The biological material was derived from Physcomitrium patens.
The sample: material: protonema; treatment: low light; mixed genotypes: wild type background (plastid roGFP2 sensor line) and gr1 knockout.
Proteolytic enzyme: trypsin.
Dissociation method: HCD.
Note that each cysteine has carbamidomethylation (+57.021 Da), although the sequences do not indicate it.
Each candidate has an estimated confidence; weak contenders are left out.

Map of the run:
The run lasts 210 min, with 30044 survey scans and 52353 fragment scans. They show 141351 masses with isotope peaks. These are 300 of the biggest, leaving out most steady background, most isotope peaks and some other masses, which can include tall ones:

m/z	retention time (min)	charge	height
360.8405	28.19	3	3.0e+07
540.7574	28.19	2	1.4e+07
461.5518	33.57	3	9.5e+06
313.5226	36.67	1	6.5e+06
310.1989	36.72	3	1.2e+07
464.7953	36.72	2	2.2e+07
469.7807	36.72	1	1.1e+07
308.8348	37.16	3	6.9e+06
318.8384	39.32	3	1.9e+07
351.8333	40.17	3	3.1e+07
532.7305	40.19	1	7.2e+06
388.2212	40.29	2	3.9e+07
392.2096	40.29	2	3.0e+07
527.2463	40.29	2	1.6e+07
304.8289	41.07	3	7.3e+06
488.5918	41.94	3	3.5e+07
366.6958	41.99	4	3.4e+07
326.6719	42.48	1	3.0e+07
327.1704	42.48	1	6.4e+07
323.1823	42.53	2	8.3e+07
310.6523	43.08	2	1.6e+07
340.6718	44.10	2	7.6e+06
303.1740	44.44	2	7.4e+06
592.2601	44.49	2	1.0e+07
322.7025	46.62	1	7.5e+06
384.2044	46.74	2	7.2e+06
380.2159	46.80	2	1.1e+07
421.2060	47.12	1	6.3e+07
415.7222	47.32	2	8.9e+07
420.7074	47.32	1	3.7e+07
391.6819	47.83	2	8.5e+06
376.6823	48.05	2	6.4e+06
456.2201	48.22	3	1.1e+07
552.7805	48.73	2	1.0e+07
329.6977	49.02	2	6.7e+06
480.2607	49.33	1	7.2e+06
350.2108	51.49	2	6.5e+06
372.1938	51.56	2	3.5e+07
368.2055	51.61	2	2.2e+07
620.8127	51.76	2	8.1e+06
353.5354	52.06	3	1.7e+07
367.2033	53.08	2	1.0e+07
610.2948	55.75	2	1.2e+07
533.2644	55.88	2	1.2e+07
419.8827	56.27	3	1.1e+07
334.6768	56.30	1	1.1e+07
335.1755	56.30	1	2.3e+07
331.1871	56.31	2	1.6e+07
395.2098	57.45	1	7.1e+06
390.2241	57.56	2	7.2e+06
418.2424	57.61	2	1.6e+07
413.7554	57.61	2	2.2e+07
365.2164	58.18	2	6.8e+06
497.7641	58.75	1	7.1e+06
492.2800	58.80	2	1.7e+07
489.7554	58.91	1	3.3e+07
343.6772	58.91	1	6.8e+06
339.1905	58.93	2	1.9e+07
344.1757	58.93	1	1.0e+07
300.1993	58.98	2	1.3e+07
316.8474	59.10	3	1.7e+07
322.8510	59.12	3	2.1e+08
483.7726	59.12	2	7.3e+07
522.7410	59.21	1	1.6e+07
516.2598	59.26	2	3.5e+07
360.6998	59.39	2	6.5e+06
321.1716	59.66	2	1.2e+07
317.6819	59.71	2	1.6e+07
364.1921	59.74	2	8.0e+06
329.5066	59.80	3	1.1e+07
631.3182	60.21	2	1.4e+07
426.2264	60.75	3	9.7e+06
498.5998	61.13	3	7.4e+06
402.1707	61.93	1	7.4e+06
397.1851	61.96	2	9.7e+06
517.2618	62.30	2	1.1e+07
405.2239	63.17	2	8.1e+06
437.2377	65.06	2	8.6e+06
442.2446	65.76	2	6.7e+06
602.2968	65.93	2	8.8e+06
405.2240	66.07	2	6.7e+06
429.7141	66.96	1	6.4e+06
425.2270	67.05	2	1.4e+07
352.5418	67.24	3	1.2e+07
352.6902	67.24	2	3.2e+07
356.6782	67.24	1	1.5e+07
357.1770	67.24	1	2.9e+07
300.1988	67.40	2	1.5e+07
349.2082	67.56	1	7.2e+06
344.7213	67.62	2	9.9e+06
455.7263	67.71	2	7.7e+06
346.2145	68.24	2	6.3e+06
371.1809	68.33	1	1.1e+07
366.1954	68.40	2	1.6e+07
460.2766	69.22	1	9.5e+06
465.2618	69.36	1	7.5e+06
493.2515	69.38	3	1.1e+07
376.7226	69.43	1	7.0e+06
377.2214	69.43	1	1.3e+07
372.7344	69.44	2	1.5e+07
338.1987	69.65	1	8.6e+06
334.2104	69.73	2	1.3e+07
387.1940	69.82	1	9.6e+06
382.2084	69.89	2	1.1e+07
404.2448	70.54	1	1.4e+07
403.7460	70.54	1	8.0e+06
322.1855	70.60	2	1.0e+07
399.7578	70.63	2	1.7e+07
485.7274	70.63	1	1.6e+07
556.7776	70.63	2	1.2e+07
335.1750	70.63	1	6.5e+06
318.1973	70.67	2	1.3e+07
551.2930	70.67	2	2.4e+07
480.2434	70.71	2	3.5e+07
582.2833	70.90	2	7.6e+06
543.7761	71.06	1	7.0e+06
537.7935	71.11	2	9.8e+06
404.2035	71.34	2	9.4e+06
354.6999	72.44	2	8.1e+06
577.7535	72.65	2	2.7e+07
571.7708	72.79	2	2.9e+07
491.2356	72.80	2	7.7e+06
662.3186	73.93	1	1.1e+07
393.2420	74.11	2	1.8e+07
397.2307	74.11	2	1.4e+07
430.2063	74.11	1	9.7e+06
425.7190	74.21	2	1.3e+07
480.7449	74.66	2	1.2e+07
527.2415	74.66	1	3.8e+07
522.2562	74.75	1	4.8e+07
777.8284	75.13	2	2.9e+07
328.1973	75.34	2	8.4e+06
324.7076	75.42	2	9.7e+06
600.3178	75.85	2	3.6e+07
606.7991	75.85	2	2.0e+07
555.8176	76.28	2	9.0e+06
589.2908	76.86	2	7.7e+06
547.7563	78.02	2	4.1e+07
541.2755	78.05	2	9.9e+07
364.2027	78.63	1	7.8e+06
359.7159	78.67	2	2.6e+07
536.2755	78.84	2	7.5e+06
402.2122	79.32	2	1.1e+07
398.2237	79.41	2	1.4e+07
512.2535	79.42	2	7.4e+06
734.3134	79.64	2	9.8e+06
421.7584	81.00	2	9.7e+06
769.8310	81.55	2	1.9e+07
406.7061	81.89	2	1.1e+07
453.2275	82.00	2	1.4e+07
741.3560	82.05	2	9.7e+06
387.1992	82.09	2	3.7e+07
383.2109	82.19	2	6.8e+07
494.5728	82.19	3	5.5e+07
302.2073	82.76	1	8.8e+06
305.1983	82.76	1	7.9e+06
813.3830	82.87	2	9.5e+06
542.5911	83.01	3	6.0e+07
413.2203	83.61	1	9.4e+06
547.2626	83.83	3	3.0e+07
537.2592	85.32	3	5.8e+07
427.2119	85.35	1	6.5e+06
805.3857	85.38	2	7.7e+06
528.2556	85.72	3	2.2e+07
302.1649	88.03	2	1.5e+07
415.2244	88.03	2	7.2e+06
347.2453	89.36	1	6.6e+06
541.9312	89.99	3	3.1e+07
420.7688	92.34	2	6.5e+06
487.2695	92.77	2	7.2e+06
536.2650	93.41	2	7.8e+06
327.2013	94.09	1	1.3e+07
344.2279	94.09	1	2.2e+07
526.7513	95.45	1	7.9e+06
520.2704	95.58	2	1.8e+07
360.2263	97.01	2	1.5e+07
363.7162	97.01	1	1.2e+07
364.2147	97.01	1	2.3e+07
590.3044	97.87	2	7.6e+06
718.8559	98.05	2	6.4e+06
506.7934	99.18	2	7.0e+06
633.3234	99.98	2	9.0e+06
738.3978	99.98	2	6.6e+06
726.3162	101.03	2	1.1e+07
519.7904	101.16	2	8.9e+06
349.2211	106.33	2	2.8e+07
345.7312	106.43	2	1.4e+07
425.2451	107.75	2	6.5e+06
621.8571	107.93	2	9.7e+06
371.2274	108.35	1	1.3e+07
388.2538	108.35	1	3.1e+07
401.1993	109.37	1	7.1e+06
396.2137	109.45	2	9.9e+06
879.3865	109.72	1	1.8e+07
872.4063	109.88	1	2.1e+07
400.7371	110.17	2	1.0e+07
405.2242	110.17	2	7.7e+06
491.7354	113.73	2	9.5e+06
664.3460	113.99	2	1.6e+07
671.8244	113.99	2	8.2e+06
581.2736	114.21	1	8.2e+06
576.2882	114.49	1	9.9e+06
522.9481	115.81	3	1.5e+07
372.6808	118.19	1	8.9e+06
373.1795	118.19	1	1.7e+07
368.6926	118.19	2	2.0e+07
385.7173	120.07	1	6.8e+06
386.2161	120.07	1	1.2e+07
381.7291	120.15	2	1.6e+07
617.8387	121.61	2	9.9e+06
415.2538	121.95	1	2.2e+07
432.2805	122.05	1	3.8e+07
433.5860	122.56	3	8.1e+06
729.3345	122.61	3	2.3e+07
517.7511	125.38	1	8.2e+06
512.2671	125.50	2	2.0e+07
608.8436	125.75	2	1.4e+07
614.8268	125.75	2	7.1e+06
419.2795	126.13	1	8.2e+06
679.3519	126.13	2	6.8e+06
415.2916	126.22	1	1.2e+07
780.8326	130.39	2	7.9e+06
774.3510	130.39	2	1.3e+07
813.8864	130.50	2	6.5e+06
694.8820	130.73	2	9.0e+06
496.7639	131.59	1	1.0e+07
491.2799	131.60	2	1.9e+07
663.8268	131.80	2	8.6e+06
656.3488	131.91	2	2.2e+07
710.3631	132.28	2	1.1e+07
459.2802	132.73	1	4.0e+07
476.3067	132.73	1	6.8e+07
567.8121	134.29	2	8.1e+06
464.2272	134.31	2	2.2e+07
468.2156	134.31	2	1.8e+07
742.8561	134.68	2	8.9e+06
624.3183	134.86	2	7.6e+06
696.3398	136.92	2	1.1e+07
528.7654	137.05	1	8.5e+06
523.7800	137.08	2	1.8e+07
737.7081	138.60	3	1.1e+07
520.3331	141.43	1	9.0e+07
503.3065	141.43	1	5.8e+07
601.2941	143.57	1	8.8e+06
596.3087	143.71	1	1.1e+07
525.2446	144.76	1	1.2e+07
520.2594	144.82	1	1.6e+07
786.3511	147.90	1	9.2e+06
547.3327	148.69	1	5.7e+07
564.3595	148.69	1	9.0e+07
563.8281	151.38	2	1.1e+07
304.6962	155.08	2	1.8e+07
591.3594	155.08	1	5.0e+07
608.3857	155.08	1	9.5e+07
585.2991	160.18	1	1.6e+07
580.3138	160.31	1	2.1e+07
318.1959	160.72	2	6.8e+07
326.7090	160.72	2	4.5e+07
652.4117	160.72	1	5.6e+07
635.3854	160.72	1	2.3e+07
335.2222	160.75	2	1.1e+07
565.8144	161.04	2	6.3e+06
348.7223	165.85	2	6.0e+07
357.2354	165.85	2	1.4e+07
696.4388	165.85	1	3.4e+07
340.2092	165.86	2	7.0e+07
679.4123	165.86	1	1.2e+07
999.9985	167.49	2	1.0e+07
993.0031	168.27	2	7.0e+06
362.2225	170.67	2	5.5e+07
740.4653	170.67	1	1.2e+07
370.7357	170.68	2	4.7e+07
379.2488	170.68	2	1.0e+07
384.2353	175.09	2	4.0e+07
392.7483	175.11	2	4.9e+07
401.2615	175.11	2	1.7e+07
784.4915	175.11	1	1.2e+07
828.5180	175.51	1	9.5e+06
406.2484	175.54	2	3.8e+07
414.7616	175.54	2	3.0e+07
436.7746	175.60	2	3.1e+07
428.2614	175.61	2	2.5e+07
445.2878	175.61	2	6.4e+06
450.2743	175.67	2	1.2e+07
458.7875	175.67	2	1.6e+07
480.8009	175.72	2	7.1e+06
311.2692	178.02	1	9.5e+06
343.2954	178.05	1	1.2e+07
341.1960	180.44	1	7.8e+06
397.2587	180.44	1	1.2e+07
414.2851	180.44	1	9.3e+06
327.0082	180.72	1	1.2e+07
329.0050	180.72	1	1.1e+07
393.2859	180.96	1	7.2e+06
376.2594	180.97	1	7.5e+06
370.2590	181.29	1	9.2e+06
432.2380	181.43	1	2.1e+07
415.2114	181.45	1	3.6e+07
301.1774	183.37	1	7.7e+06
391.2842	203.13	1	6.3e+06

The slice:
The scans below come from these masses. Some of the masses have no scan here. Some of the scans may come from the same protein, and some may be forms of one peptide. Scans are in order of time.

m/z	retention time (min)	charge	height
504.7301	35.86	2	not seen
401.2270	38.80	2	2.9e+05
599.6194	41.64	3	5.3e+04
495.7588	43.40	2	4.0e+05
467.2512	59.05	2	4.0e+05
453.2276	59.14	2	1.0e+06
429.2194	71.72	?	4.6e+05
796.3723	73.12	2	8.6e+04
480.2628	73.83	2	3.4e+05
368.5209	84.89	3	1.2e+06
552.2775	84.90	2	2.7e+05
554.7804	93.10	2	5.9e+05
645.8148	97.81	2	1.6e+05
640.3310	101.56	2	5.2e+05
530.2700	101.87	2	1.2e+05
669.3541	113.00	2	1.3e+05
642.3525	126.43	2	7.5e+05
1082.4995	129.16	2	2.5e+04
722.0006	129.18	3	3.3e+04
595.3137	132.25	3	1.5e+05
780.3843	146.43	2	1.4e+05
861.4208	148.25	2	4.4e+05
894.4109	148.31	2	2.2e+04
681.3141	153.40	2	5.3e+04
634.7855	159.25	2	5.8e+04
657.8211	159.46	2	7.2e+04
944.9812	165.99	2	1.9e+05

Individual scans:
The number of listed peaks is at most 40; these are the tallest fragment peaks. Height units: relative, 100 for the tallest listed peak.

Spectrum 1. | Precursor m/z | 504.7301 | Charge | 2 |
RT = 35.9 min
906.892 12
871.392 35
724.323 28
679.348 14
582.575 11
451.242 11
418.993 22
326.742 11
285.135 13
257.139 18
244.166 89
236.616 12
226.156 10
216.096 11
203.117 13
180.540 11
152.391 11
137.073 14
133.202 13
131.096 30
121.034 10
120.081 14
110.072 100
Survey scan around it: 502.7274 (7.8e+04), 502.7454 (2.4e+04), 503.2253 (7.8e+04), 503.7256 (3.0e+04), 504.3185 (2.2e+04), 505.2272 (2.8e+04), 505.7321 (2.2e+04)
Suggested sequence: HFEEQYR
Match confidence: 45%
Lower-ranked matches: none
From: Uncharacterized protein (LOC112290187, A9SRC7), if the peptide is right
Interpreted peaks: {"H immonium": 110.072, "F immonium": 120.081, "a2": 257.139, "b2": 285.135, "y5": 724.323, "y6": 871.392}

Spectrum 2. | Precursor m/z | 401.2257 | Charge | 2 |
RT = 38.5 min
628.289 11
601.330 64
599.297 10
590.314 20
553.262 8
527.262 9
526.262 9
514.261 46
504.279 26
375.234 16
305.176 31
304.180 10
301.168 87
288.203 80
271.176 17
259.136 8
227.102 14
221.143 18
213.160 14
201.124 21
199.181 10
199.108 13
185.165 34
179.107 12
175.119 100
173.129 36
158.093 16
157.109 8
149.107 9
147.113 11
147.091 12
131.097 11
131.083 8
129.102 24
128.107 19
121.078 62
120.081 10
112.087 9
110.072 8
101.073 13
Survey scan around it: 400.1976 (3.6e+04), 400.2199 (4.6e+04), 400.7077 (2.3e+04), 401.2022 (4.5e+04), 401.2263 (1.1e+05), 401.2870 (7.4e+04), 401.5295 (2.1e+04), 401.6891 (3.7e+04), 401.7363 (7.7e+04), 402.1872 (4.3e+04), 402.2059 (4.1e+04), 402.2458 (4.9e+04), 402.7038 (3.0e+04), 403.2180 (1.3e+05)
Suggested sequence: VTPEVTR
Match confidence: 60%
Lower-ranked matches: SLPESLR 10%
Interpreted peaks under the best match: {"R-NH3 immonium": 112.087, "y1-H2O": 157.109, "y1-NH3": 158.093, "a2": 173.129, "y1": 175.119, "b2": 201.124, "y2-NH3": 259.136, "y5++": 301.168, "y3": 375.234, "y4": 504.279, "y5": 601.330}

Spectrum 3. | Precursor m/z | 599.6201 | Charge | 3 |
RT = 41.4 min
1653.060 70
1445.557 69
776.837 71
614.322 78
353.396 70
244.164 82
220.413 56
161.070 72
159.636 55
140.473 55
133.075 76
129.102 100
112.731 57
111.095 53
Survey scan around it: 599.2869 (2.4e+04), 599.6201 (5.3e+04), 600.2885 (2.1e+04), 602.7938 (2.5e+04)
Suggested sequence: HCRDPLEETREEPK via the M+1 peak
Match confidence: 60%
Lower-ranked matches: none
From: DUF3598 domain-containing protein (LOC112284125, A0A7I4E2S8), if the peptide is right
Interpreted peaks: {"y1-H2O": 129.102, "y2": 244.164, "y10++": 614.322, "b12++": 776.837}

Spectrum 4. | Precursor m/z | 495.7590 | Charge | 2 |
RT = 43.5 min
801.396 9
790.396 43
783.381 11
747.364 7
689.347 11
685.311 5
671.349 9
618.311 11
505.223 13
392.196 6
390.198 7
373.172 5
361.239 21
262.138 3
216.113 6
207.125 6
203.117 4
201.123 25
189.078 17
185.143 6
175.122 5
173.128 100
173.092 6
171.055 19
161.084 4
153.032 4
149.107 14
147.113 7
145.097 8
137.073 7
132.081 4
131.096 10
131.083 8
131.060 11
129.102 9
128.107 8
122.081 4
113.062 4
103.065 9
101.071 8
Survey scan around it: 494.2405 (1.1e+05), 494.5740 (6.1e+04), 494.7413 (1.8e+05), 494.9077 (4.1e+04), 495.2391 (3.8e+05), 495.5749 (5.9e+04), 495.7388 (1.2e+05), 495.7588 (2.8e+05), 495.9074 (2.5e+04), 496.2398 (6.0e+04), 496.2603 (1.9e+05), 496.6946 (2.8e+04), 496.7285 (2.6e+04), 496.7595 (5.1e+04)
Suggested sequence: TVTAIDQDK
Match confidence: 99%
Lower-ranked matches: none
From: NAD(P)-binding domain-containing protein (LOC112280537, A0A2K1KST9)
Interpreted peaks: {"Q immonium": 101.071, "y1-H2O": 129.102, "int. TA-CO": 145.097, "y1": 147.113, "int. TA": 173.092, "a2": 173.128, "b2": 201.123, "y2": 262.138, "y3-NH3": 373.172, "y3": 390.198, "y4": 505.223, "y5": 618.311, "y6": 689.347, "y7": 790.396}

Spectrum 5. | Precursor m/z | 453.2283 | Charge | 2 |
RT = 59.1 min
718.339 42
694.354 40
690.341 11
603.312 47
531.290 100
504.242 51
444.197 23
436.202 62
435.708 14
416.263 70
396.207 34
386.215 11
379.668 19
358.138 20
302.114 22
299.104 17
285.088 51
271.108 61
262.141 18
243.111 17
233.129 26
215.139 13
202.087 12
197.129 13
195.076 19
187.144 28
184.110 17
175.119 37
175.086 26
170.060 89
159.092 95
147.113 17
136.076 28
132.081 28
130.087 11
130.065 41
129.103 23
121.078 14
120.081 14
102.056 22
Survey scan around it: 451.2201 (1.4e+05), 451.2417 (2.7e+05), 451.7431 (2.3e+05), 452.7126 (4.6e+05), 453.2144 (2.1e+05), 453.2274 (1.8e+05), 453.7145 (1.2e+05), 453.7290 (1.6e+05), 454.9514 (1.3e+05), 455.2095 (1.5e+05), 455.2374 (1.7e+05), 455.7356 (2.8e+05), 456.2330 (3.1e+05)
Suggested sequence: NPYDGAIR
Match confidence: 99%
Lower-ranked matches: none
From: BAHD family acyltransferase, clade V (LOC112293457, A9RLD4)
Interpreted peaks: {"Y immonium": 136.076, "y1": 175.119, "a2": 184.110, "b2-NH3": 195.076, "b3-NH3": 358.138, "y7++": 396.207, "y4": 416.263, "y5": 531.290, "y6": 694.354}

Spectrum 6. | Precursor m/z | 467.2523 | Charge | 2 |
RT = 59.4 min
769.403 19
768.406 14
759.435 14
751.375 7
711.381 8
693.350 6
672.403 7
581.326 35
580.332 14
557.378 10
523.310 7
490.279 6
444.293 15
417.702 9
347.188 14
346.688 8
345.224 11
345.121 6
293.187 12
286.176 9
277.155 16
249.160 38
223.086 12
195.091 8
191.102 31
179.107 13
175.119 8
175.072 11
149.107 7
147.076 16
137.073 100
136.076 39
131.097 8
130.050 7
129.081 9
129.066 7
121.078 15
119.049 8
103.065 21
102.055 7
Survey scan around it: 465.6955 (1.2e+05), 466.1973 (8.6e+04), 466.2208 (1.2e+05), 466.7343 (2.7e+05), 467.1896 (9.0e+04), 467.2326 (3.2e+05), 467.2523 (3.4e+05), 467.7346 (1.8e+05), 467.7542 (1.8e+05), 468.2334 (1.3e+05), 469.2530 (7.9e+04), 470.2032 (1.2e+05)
Suggested sequence: SSSDLVVAR
Match confidence: 99%
Lower-ranked matches: none
From: BAHD family acyltransferase, clade V (LOC112275054, A0A2K1IM24)
Interpreted peaks: {"a2": 147.076, "b2": 175.072, "y1": 175.119, "y3": 345.224, "y4": 444.293, "y5": 557.378, "y6": 672.403, "y7": 759.435}

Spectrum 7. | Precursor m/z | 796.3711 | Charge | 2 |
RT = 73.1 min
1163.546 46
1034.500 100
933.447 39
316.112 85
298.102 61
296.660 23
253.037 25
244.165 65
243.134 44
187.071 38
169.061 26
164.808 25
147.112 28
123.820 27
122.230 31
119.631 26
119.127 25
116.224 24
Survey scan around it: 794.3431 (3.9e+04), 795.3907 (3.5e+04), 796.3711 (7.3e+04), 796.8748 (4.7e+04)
Suggested sequence: EGELETTDEATTAPK
Match confidence: 99%
Lower-ranked matches: none
From: AIG1-type G domain-containing protein (LOC112288770, A0A2K1JVD6)
Interpreted peaks: {"y1": 147.112, "b2-H2O": 169.061, "b2": 187.071, "int. EL": 243.134, "y2": 244.165, "b3-H2O": 298.102, "b3": 316.112, "y9": 933.447, "y10": 1034.500, "y11": 1163.546}

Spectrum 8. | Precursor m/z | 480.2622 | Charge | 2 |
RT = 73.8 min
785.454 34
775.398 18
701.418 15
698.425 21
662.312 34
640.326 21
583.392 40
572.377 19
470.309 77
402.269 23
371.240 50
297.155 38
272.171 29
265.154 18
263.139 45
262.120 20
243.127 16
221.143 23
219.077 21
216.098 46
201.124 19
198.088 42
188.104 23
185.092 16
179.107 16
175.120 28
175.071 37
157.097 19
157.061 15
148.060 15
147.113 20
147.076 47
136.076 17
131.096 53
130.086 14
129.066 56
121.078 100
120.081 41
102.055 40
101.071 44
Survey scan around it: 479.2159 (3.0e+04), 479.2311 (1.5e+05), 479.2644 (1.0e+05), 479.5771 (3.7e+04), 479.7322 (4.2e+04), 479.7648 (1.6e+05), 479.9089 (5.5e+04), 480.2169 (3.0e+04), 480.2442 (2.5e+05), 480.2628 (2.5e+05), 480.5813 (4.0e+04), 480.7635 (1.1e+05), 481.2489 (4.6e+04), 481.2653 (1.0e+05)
Suggested sequence: SSSDLVVPR
Match confidence: 99%
Lower-ranked matches: none
From: a variant or close relative of BAHD family acyltransferase, clade V (LOC112275054, A0A2K1IM24)
Interpreted peaks: {"a2": 147.076, "b2-H2O": 157.061, "b2": 175.071, "y1": 175.120, "y2": 272.171, "y3": 371.240, "y4": 470.309, "y5": 583.392, "y6": 698.425, "y7": 785.454}

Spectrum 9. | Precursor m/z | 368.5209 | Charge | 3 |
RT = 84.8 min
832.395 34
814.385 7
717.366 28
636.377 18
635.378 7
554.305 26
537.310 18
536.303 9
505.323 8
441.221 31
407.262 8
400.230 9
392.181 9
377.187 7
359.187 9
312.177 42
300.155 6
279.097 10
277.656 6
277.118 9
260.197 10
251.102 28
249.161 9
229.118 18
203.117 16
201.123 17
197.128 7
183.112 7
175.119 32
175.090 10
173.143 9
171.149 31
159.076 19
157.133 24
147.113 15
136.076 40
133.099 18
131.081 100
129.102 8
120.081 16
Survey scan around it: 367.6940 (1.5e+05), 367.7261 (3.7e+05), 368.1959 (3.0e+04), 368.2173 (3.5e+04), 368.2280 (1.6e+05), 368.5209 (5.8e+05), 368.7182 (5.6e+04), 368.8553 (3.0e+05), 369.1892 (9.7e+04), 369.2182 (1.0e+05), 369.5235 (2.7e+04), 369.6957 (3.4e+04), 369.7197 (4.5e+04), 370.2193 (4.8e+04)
Suggested sequence: SAIDYIEHR
Match confidence: 99%
Lower-ranked matches: none
From: BAHD family acyltransferase, clade V (LOC112275054, A0A2K1IM24)
Interpreted peaks: {"a2": 131.081, "Y immonium": 136.076, "b2": 159.076, "y1": 175.119, "int. ID-CO": 201.123, "int. ID": 229.118, "int. DY-CO": 251.102, "y4++": 277.656, "int. DY": 279.097, "int. AID": 300.155, "y2": 312.177, "y5++": 359.187, "int. IDY": 392.181, "y3": 441.221, "y4": 554.305, "y5": 717.366, "y6-H2O": 814.385, "y6": 832.395}

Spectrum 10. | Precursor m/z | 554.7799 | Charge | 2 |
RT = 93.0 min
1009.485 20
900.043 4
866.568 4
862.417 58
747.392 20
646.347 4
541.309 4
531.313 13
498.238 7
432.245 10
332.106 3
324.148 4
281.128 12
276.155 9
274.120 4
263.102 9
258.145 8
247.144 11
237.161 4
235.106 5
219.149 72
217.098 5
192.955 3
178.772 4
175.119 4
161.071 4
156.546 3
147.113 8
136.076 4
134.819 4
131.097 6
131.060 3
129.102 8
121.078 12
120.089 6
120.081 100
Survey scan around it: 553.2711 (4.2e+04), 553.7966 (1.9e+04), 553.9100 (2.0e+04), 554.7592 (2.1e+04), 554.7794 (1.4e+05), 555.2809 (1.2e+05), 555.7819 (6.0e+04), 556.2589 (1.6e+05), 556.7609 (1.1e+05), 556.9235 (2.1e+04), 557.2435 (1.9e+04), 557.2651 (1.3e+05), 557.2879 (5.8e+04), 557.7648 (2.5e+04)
Suggested sequence: VFDTDVGVEK
Match confidence: 99%
Lower-ranked matches: none
From: DUF3598 domain-containing protein (LOC112284125, A0A7I4E2S8)
Interpreted peaks: {"F immonium": 120.081, "y1-H2O": 129.102, "y1": 147.113, "a2": 219.149, "int. FD-CO": 235.106, "b2": 247.144, "y2-H2O": 258.145, "int. FD": 263.102, "y2": 276.155, "int. DTD": 332.106, "y4": 432.245, "y5": 531.313, "y6": 646.347, "y7": 747.392, "y8": 862.417, "y9": 1009.485}

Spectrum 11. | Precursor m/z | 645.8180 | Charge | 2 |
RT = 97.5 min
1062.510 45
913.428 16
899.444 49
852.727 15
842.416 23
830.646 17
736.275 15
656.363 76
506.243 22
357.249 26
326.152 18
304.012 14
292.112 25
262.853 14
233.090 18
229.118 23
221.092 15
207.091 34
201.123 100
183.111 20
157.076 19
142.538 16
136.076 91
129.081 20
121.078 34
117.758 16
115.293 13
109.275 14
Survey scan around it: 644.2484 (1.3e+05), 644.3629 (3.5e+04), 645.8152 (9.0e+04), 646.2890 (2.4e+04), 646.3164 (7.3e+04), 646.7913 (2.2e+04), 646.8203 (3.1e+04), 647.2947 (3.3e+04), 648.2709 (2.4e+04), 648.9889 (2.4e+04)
Suggested sequence: EVYGGEPSDPLK
Match confidence: 90%
Lower-ranked matches: none
From: Uncharacterized protein (LOC112285870, A0A2K1K8M0)
Interpreted peaks: {"Y immonium": 136.076, "a2": 201.123, "int. YG": 221.092, "b2": 229.118, "y3": 357.249, "y6": 656.363, "y8": 842.416, "y9": 899.444, "y10": 1062.510}

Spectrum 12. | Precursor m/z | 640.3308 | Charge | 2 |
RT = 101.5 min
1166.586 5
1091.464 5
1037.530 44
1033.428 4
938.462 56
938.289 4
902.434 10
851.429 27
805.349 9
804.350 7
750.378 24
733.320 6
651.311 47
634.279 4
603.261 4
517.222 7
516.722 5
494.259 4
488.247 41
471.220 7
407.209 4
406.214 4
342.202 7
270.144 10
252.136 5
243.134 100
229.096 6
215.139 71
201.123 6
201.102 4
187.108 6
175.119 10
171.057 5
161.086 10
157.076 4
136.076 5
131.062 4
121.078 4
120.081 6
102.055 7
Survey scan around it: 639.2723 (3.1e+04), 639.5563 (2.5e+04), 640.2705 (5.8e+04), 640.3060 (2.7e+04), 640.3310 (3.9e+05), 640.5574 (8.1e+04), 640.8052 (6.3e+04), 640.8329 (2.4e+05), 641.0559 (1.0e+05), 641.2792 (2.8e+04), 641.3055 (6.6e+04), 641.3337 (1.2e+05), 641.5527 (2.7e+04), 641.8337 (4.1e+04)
Suggested sequence: LEVSTVYPSER
Match confidence: 99%
Lower-ranked matches: none
From: BAHD family acyltransferase, clade V (LOC112293457, A9RLD4)
Interpreted peaks: {"E immonium": 102.055, "Y immonium": 136.076, "y1": 175.119, "int. VS": 187.108, "int. TV": 201.123, "a2": 215.139, "b2": 243.134, "b3": 342.202, "y4-NH3": 471.220, "y4": 488.247, "y5-NH3": 634.279, "y5": 651.311, "y6": 750.378, "y7": 851.429, "y8": 938.462, "y9": 1037.530, "y10": 1166.586}

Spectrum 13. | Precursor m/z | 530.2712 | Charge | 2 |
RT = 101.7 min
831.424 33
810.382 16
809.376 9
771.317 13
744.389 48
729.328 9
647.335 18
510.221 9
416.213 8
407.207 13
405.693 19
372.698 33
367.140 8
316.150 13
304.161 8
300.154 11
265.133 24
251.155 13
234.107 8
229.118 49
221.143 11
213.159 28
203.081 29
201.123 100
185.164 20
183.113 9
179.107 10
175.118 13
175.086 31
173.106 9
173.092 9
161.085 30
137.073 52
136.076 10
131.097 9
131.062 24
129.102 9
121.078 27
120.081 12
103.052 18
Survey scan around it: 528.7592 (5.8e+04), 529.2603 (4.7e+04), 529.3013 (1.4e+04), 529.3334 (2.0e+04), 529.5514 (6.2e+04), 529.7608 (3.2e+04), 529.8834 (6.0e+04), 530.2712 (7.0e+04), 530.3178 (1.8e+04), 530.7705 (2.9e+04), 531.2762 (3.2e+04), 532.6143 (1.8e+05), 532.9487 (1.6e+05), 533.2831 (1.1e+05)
Suggested sequence: DLSPTELER
Match confidence: 99%
Lower-ranked matches: none
From: Glutamate dehydrogenase (LOC112285868, A0A2K1K734)
Interpreted peaks: {"y1": 175.118, "a2": 201.123, "b2": 229.118, "y4-NH3++": 265.133, "y2": 304.161, "b3": 316.150, "y6++": 372.698, "y7-H2O++": 407.207, "y7++": 416.213, "y5": 647.335, "y6": 744.389, "y7": 831.424}

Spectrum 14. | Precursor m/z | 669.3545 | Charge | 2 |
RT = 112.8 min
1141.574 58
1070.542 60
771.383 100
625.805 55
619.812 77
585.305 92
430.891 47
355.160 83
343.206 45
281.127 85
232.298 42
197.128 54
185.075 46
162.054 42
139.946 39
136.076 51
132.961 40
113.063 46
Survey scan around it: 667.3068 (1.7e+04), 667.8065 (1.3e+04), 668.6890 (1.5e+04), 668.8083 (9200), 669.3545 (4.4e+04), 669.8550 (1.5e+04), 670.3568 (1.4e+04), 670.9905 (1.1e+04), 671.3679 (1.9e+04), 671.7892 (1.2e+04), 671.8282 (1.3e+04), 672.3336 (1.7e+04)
Suggested sequence: VPAGELWAGNPAR
Match confidence: 99%
Lower-ranked matches: none
From: Uncharacterized protein (LOC112282652, A0A2K1L793)
Interpreted peaks: {"b2": 197.128, "y3": 343.206, "int. PAGE": 355.160, "y6": 585.305, "y12++": 619.812, "y7": 771.383, "y10": 1070.542, "y11": 1141.574}

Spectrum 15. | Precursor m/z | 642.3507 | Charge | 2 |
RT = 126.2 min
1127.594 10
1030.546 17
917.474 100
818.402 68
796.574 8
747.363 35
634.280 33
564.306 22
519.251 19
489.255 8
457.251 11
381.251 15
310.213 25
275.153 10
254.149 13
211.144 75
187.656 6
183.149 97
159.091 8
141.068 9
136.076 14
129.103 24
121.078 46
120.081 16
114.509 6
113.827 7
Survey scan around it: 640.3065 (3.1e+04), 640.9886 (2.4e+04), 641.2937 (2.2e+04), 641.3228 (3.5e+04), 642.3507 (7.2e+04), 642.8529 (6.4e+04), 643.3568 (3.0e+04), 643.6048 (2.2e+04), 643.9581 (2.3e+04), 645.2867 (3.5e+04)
Suggested sequence: GVPIVALDESAGR
Match confidence: 99%
Lower-ranked matches: none
From: Pectate lyase superfamily protein domain-containing protein (LOC112286379, A0A2K1K3Y9)
Interpreted peaks: {"a2": 129.103, "int. PI-CO": 183.149, "int. PI": 211.144, "b3": 254.149, "int. VPI": 310.213, "int. PIVA": 381.251, "y5": 519.251, "y11++": 564.306, "y6": 634.280, "y7": 747.363, "y8": 818.402, "y9": 917.474, "y10": 1030.546, "y11": 1127.594}

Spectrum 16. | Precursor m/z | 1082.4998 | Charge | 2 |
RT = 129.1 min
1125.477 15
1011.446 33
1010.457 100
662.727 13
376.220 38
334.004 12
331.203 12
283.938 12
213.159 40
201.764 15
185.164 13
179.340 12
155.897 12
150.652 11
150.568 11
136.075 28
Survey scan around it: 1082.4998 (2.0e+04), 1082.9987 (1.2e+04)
Suggested sequence: VLYVTDYNADPSGQYDSTR
Match confidence: 60%
Lower-ranked matches: none
From: Pectate lyase superfamily protein domain-containing protein (LOC112286379, A0A2K1K3Y9), if the peptide is right
Interpreted peaks: {"Y immonium": 136.075, "a2": 185.164, "b2": 213.159, "b3": 376.220, "y9": 1010.457, "y10": 1125.477}

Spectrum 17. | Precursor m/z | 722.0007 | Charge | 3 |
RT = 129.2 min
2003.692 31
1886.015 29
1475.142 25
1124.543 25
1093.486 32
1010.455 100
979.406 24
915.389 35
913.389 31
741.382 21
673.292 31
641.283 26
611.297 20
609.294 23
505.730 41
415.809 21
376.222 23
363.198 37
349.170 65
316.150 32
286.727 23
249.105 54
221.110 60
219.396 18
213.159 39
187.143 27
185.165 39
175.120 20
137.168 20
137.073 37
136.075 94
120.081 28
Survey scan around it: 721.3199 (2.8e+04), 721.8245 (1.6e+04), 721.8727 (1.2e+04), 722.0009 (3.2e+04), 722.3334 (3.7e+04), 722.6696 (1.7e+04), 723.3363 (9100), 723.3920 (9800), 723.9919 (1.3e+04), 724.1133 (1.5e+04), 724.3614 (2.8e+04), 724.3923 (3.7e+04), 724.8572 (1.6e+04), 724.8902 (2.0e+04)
Suggested sequence: VLYVTDYNADPSGQYDSTR
Match confidence: 90%
Lower-ranked matches: none
From: Pectate lyase superfamily protein domain-containing protein (LOC112286379, A0A2K1K3Y9)
Interpreted peaks: {"Y immonium": 136.075, "y1": 175.120, "a2": 185.165, "b2": 213.159, "int. VTD": 316.150, "y3": 363.198, "b3": 376.222, "y9++": 505.730, "y5": 641.283, "y8": 913.389, "y9": 1010.455}

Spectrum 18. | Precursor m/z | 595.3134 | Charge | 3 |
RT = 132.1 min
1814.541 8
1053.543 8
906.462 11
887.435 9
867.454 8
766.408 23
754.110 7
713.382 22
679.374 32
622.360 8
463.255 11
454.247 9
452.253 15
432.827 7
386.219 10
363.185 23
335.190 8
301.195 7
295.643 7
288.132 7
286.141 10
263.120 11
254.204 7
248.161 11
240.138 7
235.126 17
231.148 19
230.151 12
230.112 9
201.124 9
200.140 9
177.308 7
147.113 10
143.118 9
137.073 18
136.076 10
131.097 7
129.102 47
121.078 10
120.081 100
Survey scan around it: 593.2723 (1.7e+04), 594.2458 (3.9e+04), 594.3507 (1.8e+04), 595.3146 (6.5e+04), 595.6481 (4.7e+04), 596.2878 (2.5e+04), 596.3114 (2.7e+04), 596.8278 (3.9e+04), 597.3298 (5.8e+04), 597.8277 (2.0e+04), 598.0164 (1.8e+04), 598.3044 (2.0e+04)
Suggested sequence: AKVEDGIFGTSGGIGFTK
Match confidence: 99%
Lower-ranked matches: none
From: Uncharacterized protein (LOC112273588, A9TJ15)
Interpreted peaks: {"F immonium": 120.081, "y1-H2O": 129.102, "y1": 147.113, "b2": 200.140, "y2-H2O": 230.151, "y2": 248.161, "int. DGI": 286.141, "y4": 452.253, "y6": 622.360, "y7": 679.374, "b7": 713.382, "y8": 766.408, "y9": 867.454, "y10-H2O": 906.462, "y11-H2O": 1053.543}

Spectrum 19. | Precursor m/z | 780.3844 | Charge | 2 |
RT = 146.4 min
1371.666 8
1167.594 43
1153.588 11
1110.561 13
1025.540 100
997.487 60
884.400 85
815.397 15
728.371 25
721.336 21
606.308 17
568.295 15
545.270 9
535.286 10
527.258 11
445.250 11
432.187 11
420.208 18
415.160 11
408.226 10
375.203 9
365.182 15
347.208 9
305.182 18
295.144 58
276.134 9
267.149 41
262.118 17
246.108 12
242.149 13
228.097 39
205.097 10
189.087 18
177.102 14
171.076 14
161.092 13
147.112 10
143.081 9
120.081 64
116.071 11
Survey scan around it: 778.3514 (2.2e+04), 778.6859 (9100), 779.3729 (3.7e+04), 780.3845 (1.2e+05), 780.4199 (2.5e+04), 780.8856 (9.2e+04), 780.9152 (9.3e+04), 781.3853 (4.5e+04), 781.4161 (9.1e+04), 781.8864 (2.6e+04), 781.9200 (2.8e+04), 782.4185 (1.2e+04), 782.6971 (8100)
Suggested sequence: STGFGLIYDSVDSAK
Match confidence: 99%
Lower-ranked matches: none
From: 40S ribosomal protein S24 (LOC112289851, A0A7I4AHF9)
Interpreted peaks: {"F immonium": 120.081, "y1": 147.112, "a2": 161.092, "b2-H2O": 171.076, "int. GF-CO": 177.102, "b2": 189.087, "int. GF": 205.097, "b3-H2O": 228.097, "b3": 246.108, "int. GFG": 262.118, "y3": 305.182, "int. GFGL": 375.203, "y4": 420.208, "b5-H2O": 432.187, "b6-H2O": 545.270, "y6": 606.308, "y7": 721.336, "y8": 884.400, "y9": 997.487, "y10": 1110.561, "y11": 1167.594, "y13": 1371.666}
Likely also present: FFIQPLSPADAAQR (2+), giving b2 295.144, b3 408.226, y4 445.250, y7 728.371, y8 815.397, y10 1025.540, y11 1153.588

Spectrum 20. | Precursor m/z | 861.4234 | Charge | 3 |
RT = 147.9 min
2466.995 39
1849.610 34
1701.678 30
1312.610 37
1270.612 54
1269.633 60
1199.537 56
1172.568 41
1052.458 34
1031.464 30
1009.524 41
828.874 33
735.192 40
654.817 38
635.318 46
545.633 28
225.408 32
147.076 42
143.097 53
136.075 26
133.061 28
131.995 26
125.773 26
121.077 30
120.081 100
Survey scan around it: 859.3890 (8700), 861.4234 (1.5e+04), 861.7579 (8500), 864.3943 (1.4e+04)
Suggested sequence: ELAQEHSQEFLPYGTAYLEVEK via the M+1 peak
Match confidence: 60%
Lower-ranked matches: none
From: Uncharacterized protein (LOC112282652, A0A2K1L793), if the peptide is right
Interpreted peaks: {"F immonium": 120.081, "Y immonium": 136.075, "y11++": 635.318, "y9": 1009.524, "b9": 1052.458, "y10": 1172.568, "b10": 1199.537, "y11": 1269.633, "b11": 1312.610}

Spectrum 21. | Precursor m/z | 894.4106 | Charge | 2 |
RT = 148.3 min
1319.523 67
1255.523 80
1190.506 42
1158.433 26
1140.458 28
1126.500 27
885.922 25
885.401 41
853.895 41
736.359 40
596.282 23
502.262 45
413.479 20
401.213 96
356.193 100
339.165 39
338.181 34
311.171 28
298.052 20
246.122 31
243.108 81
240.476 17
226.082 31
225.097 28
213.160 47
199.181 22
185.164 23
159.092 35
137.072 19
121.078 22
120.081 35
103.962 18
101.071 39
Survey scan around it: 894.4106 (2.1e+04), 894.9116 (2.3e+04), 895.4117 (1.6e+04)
Suggested sequence: QNLIECM[+15.9949]FSFTPER
Match confidence: 99%
Lower-ranked matches: none
From: BAHD family acyltransferase, clade V (LOC112293457, A9RLD4)
Interpreted peaks: {"a1": 101.071, "F immonium": 120.081, "b2-H2O": 225.097, "b2-NH3": 226.082, "b2": 243.108, "b3-H2O": 338.181, "b3-NH3": 339.165, "b3": 356.193, "y3": 401.213, "y4": 502.262, "y6": 736.359, "precursor-H2O++": 885.401, "y9-CH4SO": 1126.500, "y9": 1190.506, "y10": 1319.523}

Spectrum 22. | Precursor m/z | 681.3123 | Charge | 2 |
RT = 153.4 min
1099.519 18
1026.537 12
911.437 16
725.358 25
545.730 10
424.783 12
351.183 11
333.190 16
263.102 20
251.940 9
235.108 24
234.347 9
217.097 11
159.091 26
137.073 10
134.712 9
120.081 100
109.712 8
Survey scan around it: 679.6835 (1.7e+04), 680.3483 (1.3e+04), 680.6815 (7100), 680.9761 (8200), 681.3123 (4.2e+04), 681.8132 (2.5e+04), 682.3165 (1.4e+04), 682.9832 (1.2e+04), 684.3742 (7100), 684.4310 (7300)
Suggested sequence: FDSTWSGTFWK
Match confidence: 90%
Lower-ranked matches: none
From: DUF3598 domain-containing protein (LOC112284125, A0A7I4E2S8)
Interpreted peaks: {"F immonium": 120.081, "W immonium": 159.091, "a2": 235.108, "b2": 263.102, "y2": 333.190, "y6": 725.358, "y7": 911.437, "y9": 1099.519}

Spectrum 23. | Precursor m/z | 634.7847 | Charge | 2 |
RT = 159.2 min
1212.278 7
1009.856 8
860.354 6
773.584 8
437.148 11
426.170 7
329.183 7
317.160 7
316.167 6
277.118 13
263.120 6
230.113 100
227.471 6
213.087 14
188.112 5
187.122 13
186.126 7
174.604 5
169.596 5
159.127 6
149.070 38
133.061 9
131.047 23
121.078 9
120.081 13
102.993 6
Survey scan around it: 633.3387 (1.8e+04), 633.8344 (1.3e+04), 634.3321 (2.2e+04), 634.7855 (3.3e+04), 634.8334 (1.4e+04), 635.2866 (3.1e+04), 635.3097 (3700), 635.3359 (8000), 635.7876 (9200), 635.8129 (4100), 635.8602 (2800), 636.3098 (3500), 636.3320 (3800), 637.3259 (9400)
Suggested sequence: FENICFEVPN
Match confidence: 90%
Lower-ranked matches: none
From: BAHD family acyltransferase, clade V (LOC112275054, A0A2K1IM24)
Interpreted peaks: {"F immonium": 120.081, "y1": 133.061, "y2-NH3": 213.087, "y2": 230.113, "b2": 277.118, "y3": 329.183, "int. CFE": 437.148}

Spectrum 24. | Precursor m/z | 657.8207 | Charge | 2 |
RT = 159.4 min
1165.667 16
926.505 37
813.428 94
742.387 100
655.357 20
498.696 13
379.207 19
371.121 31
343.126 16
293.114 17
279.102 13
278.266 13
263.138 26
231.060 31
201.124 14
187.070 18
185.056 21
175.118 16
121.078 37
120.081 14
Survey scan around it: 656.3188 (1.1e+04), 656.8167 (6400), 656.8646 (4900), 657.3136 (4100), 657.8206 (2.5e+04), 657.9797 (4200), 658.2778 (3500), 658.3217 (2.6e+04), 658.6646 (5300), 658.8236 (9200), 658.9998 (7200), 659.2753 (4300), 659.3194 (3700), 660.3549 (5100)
Suggested sequence: DDGTLASYIGFR
Match confidence: 99%
Lower-ranked matches: none
From: Glutamate dehydrogenase (LOC112285868, A0A2K1K734)
Interpreted peaks: {"F immonium": 120.081, "y1": 175.118, "b2": 231.060, "b4-H2O": 371.121, "y3": 379.207, "y5": 655.357, "y6": 742.387, "y7": 813.428, "y8": 926.505}

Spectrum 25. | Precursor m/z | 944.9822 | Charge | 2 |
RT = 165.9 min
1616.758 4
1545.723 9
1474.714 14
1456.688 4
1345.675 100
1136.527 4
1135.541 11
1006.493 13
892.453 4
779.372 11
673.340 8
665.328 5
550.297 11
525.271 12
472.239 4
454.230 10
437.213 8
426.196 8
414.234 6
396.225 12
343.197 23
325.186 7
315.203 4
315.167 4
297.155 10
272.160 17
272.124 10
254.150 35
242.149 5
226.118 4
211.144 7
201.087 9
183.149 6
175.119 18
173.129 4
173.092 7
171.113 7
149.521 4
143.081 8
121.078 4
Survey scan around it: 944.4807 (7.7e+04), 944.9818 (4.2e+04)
Suggested sequence: NSVLEWNITLIDNSNR via the M+1 peak
Match confidence: 35%
Lower-ranked matches: TIQEEKYRAPPQLCR 5%
From: Coatomer subunit delta (LOC112273476, A0A2K1IVG4), if the peptide is right
Interpreted peaks under the best match: {"y1": 175.119, "b4-H2O": 396.225, "b4": 414.234, "y11++": 673.340, "y11": 1345.675, "y12": 1474.714}

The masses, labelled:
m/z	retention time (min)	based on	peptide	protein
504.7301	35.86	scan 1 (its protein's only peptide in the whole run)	HFEEQYR (only a guess)	Uncharacterized protein (A9SRC7), if the peptide is right (rests on one peptide)
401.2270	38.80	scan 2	VTPEVTR (uncertain)	-
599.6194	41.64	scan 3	HCRDPLEETREEPK via the M+1 peak (uncertain)	DUF3598 domain-containing protein (A0A7I4E2S8), if the peptide is right
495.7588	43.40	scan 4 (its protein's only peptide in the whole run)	TVTAIDQDK	NAD(P)-binding domain-containing protein (A0A2K1KST9) (rests on one peptide)
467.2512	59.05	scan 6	SSSDLVVAR	BAHD family acyltransferase, clade V (A0A2K1IM24)
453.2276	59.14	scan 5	NPYDGAIR	BAHD family acyltransferase, clade V (A9RLD4)
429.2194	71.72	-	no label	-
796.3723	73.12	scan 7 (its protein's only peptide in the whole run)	EGELETTDEATTAPK	AIG1-type G domain-containing protein (A0A2K1JVD6) (rests on one peptide)
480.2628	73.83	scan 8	SSSDLVVPR	a variant or close relative of BAHD family acyltransferase, clade V (A0A2K1IM24)
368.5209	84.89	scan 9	SAIDYIEHR	BAHD family acyltransferase, clade V (A0A2K1IM24)
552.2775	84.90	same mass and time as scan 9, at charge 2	SAIDYIEHR	BAHD family acyltransferase, clade V (A0A2K1IM24)
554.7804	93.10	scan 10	VFDTDVGVEK	DUF3598 domain-containing protein (A0A7I4E2S8)
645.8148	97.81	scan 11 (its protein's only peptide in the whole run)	EVYGGEPSDPLK	Uncharacterized protein (A0A2K1K8M0) (rests on one peptide)
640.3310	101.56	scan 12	LEVSTVYPSER	BAHD family acyltransferase, clade V (A9RLD4)
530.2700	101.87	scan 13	DLSPTELER	Glutamate dehydrogenase (A0A2K1K734)
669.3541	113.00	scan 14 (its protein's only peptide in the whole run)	VPAGELWAGNPAR	Uncharacterized protein (A0A2K1L793) (rests on one peptide)
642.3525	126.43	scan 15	GVPIVALDESAGR	Pectate lyase superfamily protein domain-containing protein (A0A2K1K3Y9)
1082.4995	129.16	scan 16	VLYVTDYNADPSGQYDSTR (uncertain)	Pectate lyase superfamily protein domain-containing protein (A0A2K1K3Y9), if the peptide is right
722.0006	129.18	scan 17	VLYVTDYNADPSGQYDSTR	Pectate lyase superfamily protein domain-containing protein (A0A2K1K3Y9)
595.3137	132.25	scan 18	AKVEDGIFGTSGGIGFTK	Uncharacterized protein (A9TJ15)
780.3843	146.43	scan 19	STGFGLIYDSVDSAK	40S ribosomal protein S24 (A0A7I4AHF9)
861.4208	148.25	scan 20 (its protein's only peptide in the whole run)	ELAQEHSQEFLPYGTAYLEVEK via the M+1 peak (uncertain)	Uncharacterized protein (A0A2K1L793), if the peptide is right (rests on one peptide)
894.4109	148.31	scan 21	QNLIECM[+15.9949]FSFTPER	BAHD family acyltransferase, clade V (A9RLD4)
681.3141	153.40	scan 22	FDSTWSGTFWK	DUF3598 domain-containing protein (A0A7I4E2S8)
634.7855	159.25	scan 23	FENICFEVPN	BAHD family acyltransferase, clade V (A0A2K1IM24)
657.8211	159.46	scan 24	DDGTLASYIGFR	Glutamate dehydrogenase (A0A2K1K734)
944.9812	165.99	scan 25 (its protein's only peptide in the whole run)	NSVLEWNITLIDNSNR via the M+1 peak (only a guess)	Coatomer subunit delta (A0A2K1IVG4), if the peptide is right (rests on one peptide)

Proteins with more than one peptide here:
- Scans 5, 12 and 21: 3 peptides of BAHD family acyltransferase, clade V (LOC112293457, A9RLD4). These scans cover residues 6-16, 218-231 and 391-398 of its 433 residues.
- Scans 6, 8, 9 and 23: 4 peptides of BAHD family acyltransferase, clade V (LOC112275054, A0A2K1IM24) or of its close relatives.
- Scans 10 and 22: 2 peptides of DUF3598 domain-containing protein (LOC112284125, A0A7I4E2S8). These scans cover residues 178-187 and 368-378 of its 491 residues. Scan 3 may belong here too.
- Scans 13 and 24: 2 peptides of Glutamate dehydrogenase (LOC112285868, A0A2K1K734). These scans cover residues 53-64 and 120-128 of its 420 residues.
- Scans 15 and 17: 2 peptides of Pectate lyase superfamily protein domain-containing protein (LOC112286379, A0A2K1K3Y9). These scans cover residues 91-109 and 412-424 of its 544 residues. Scan 16 may belong here too.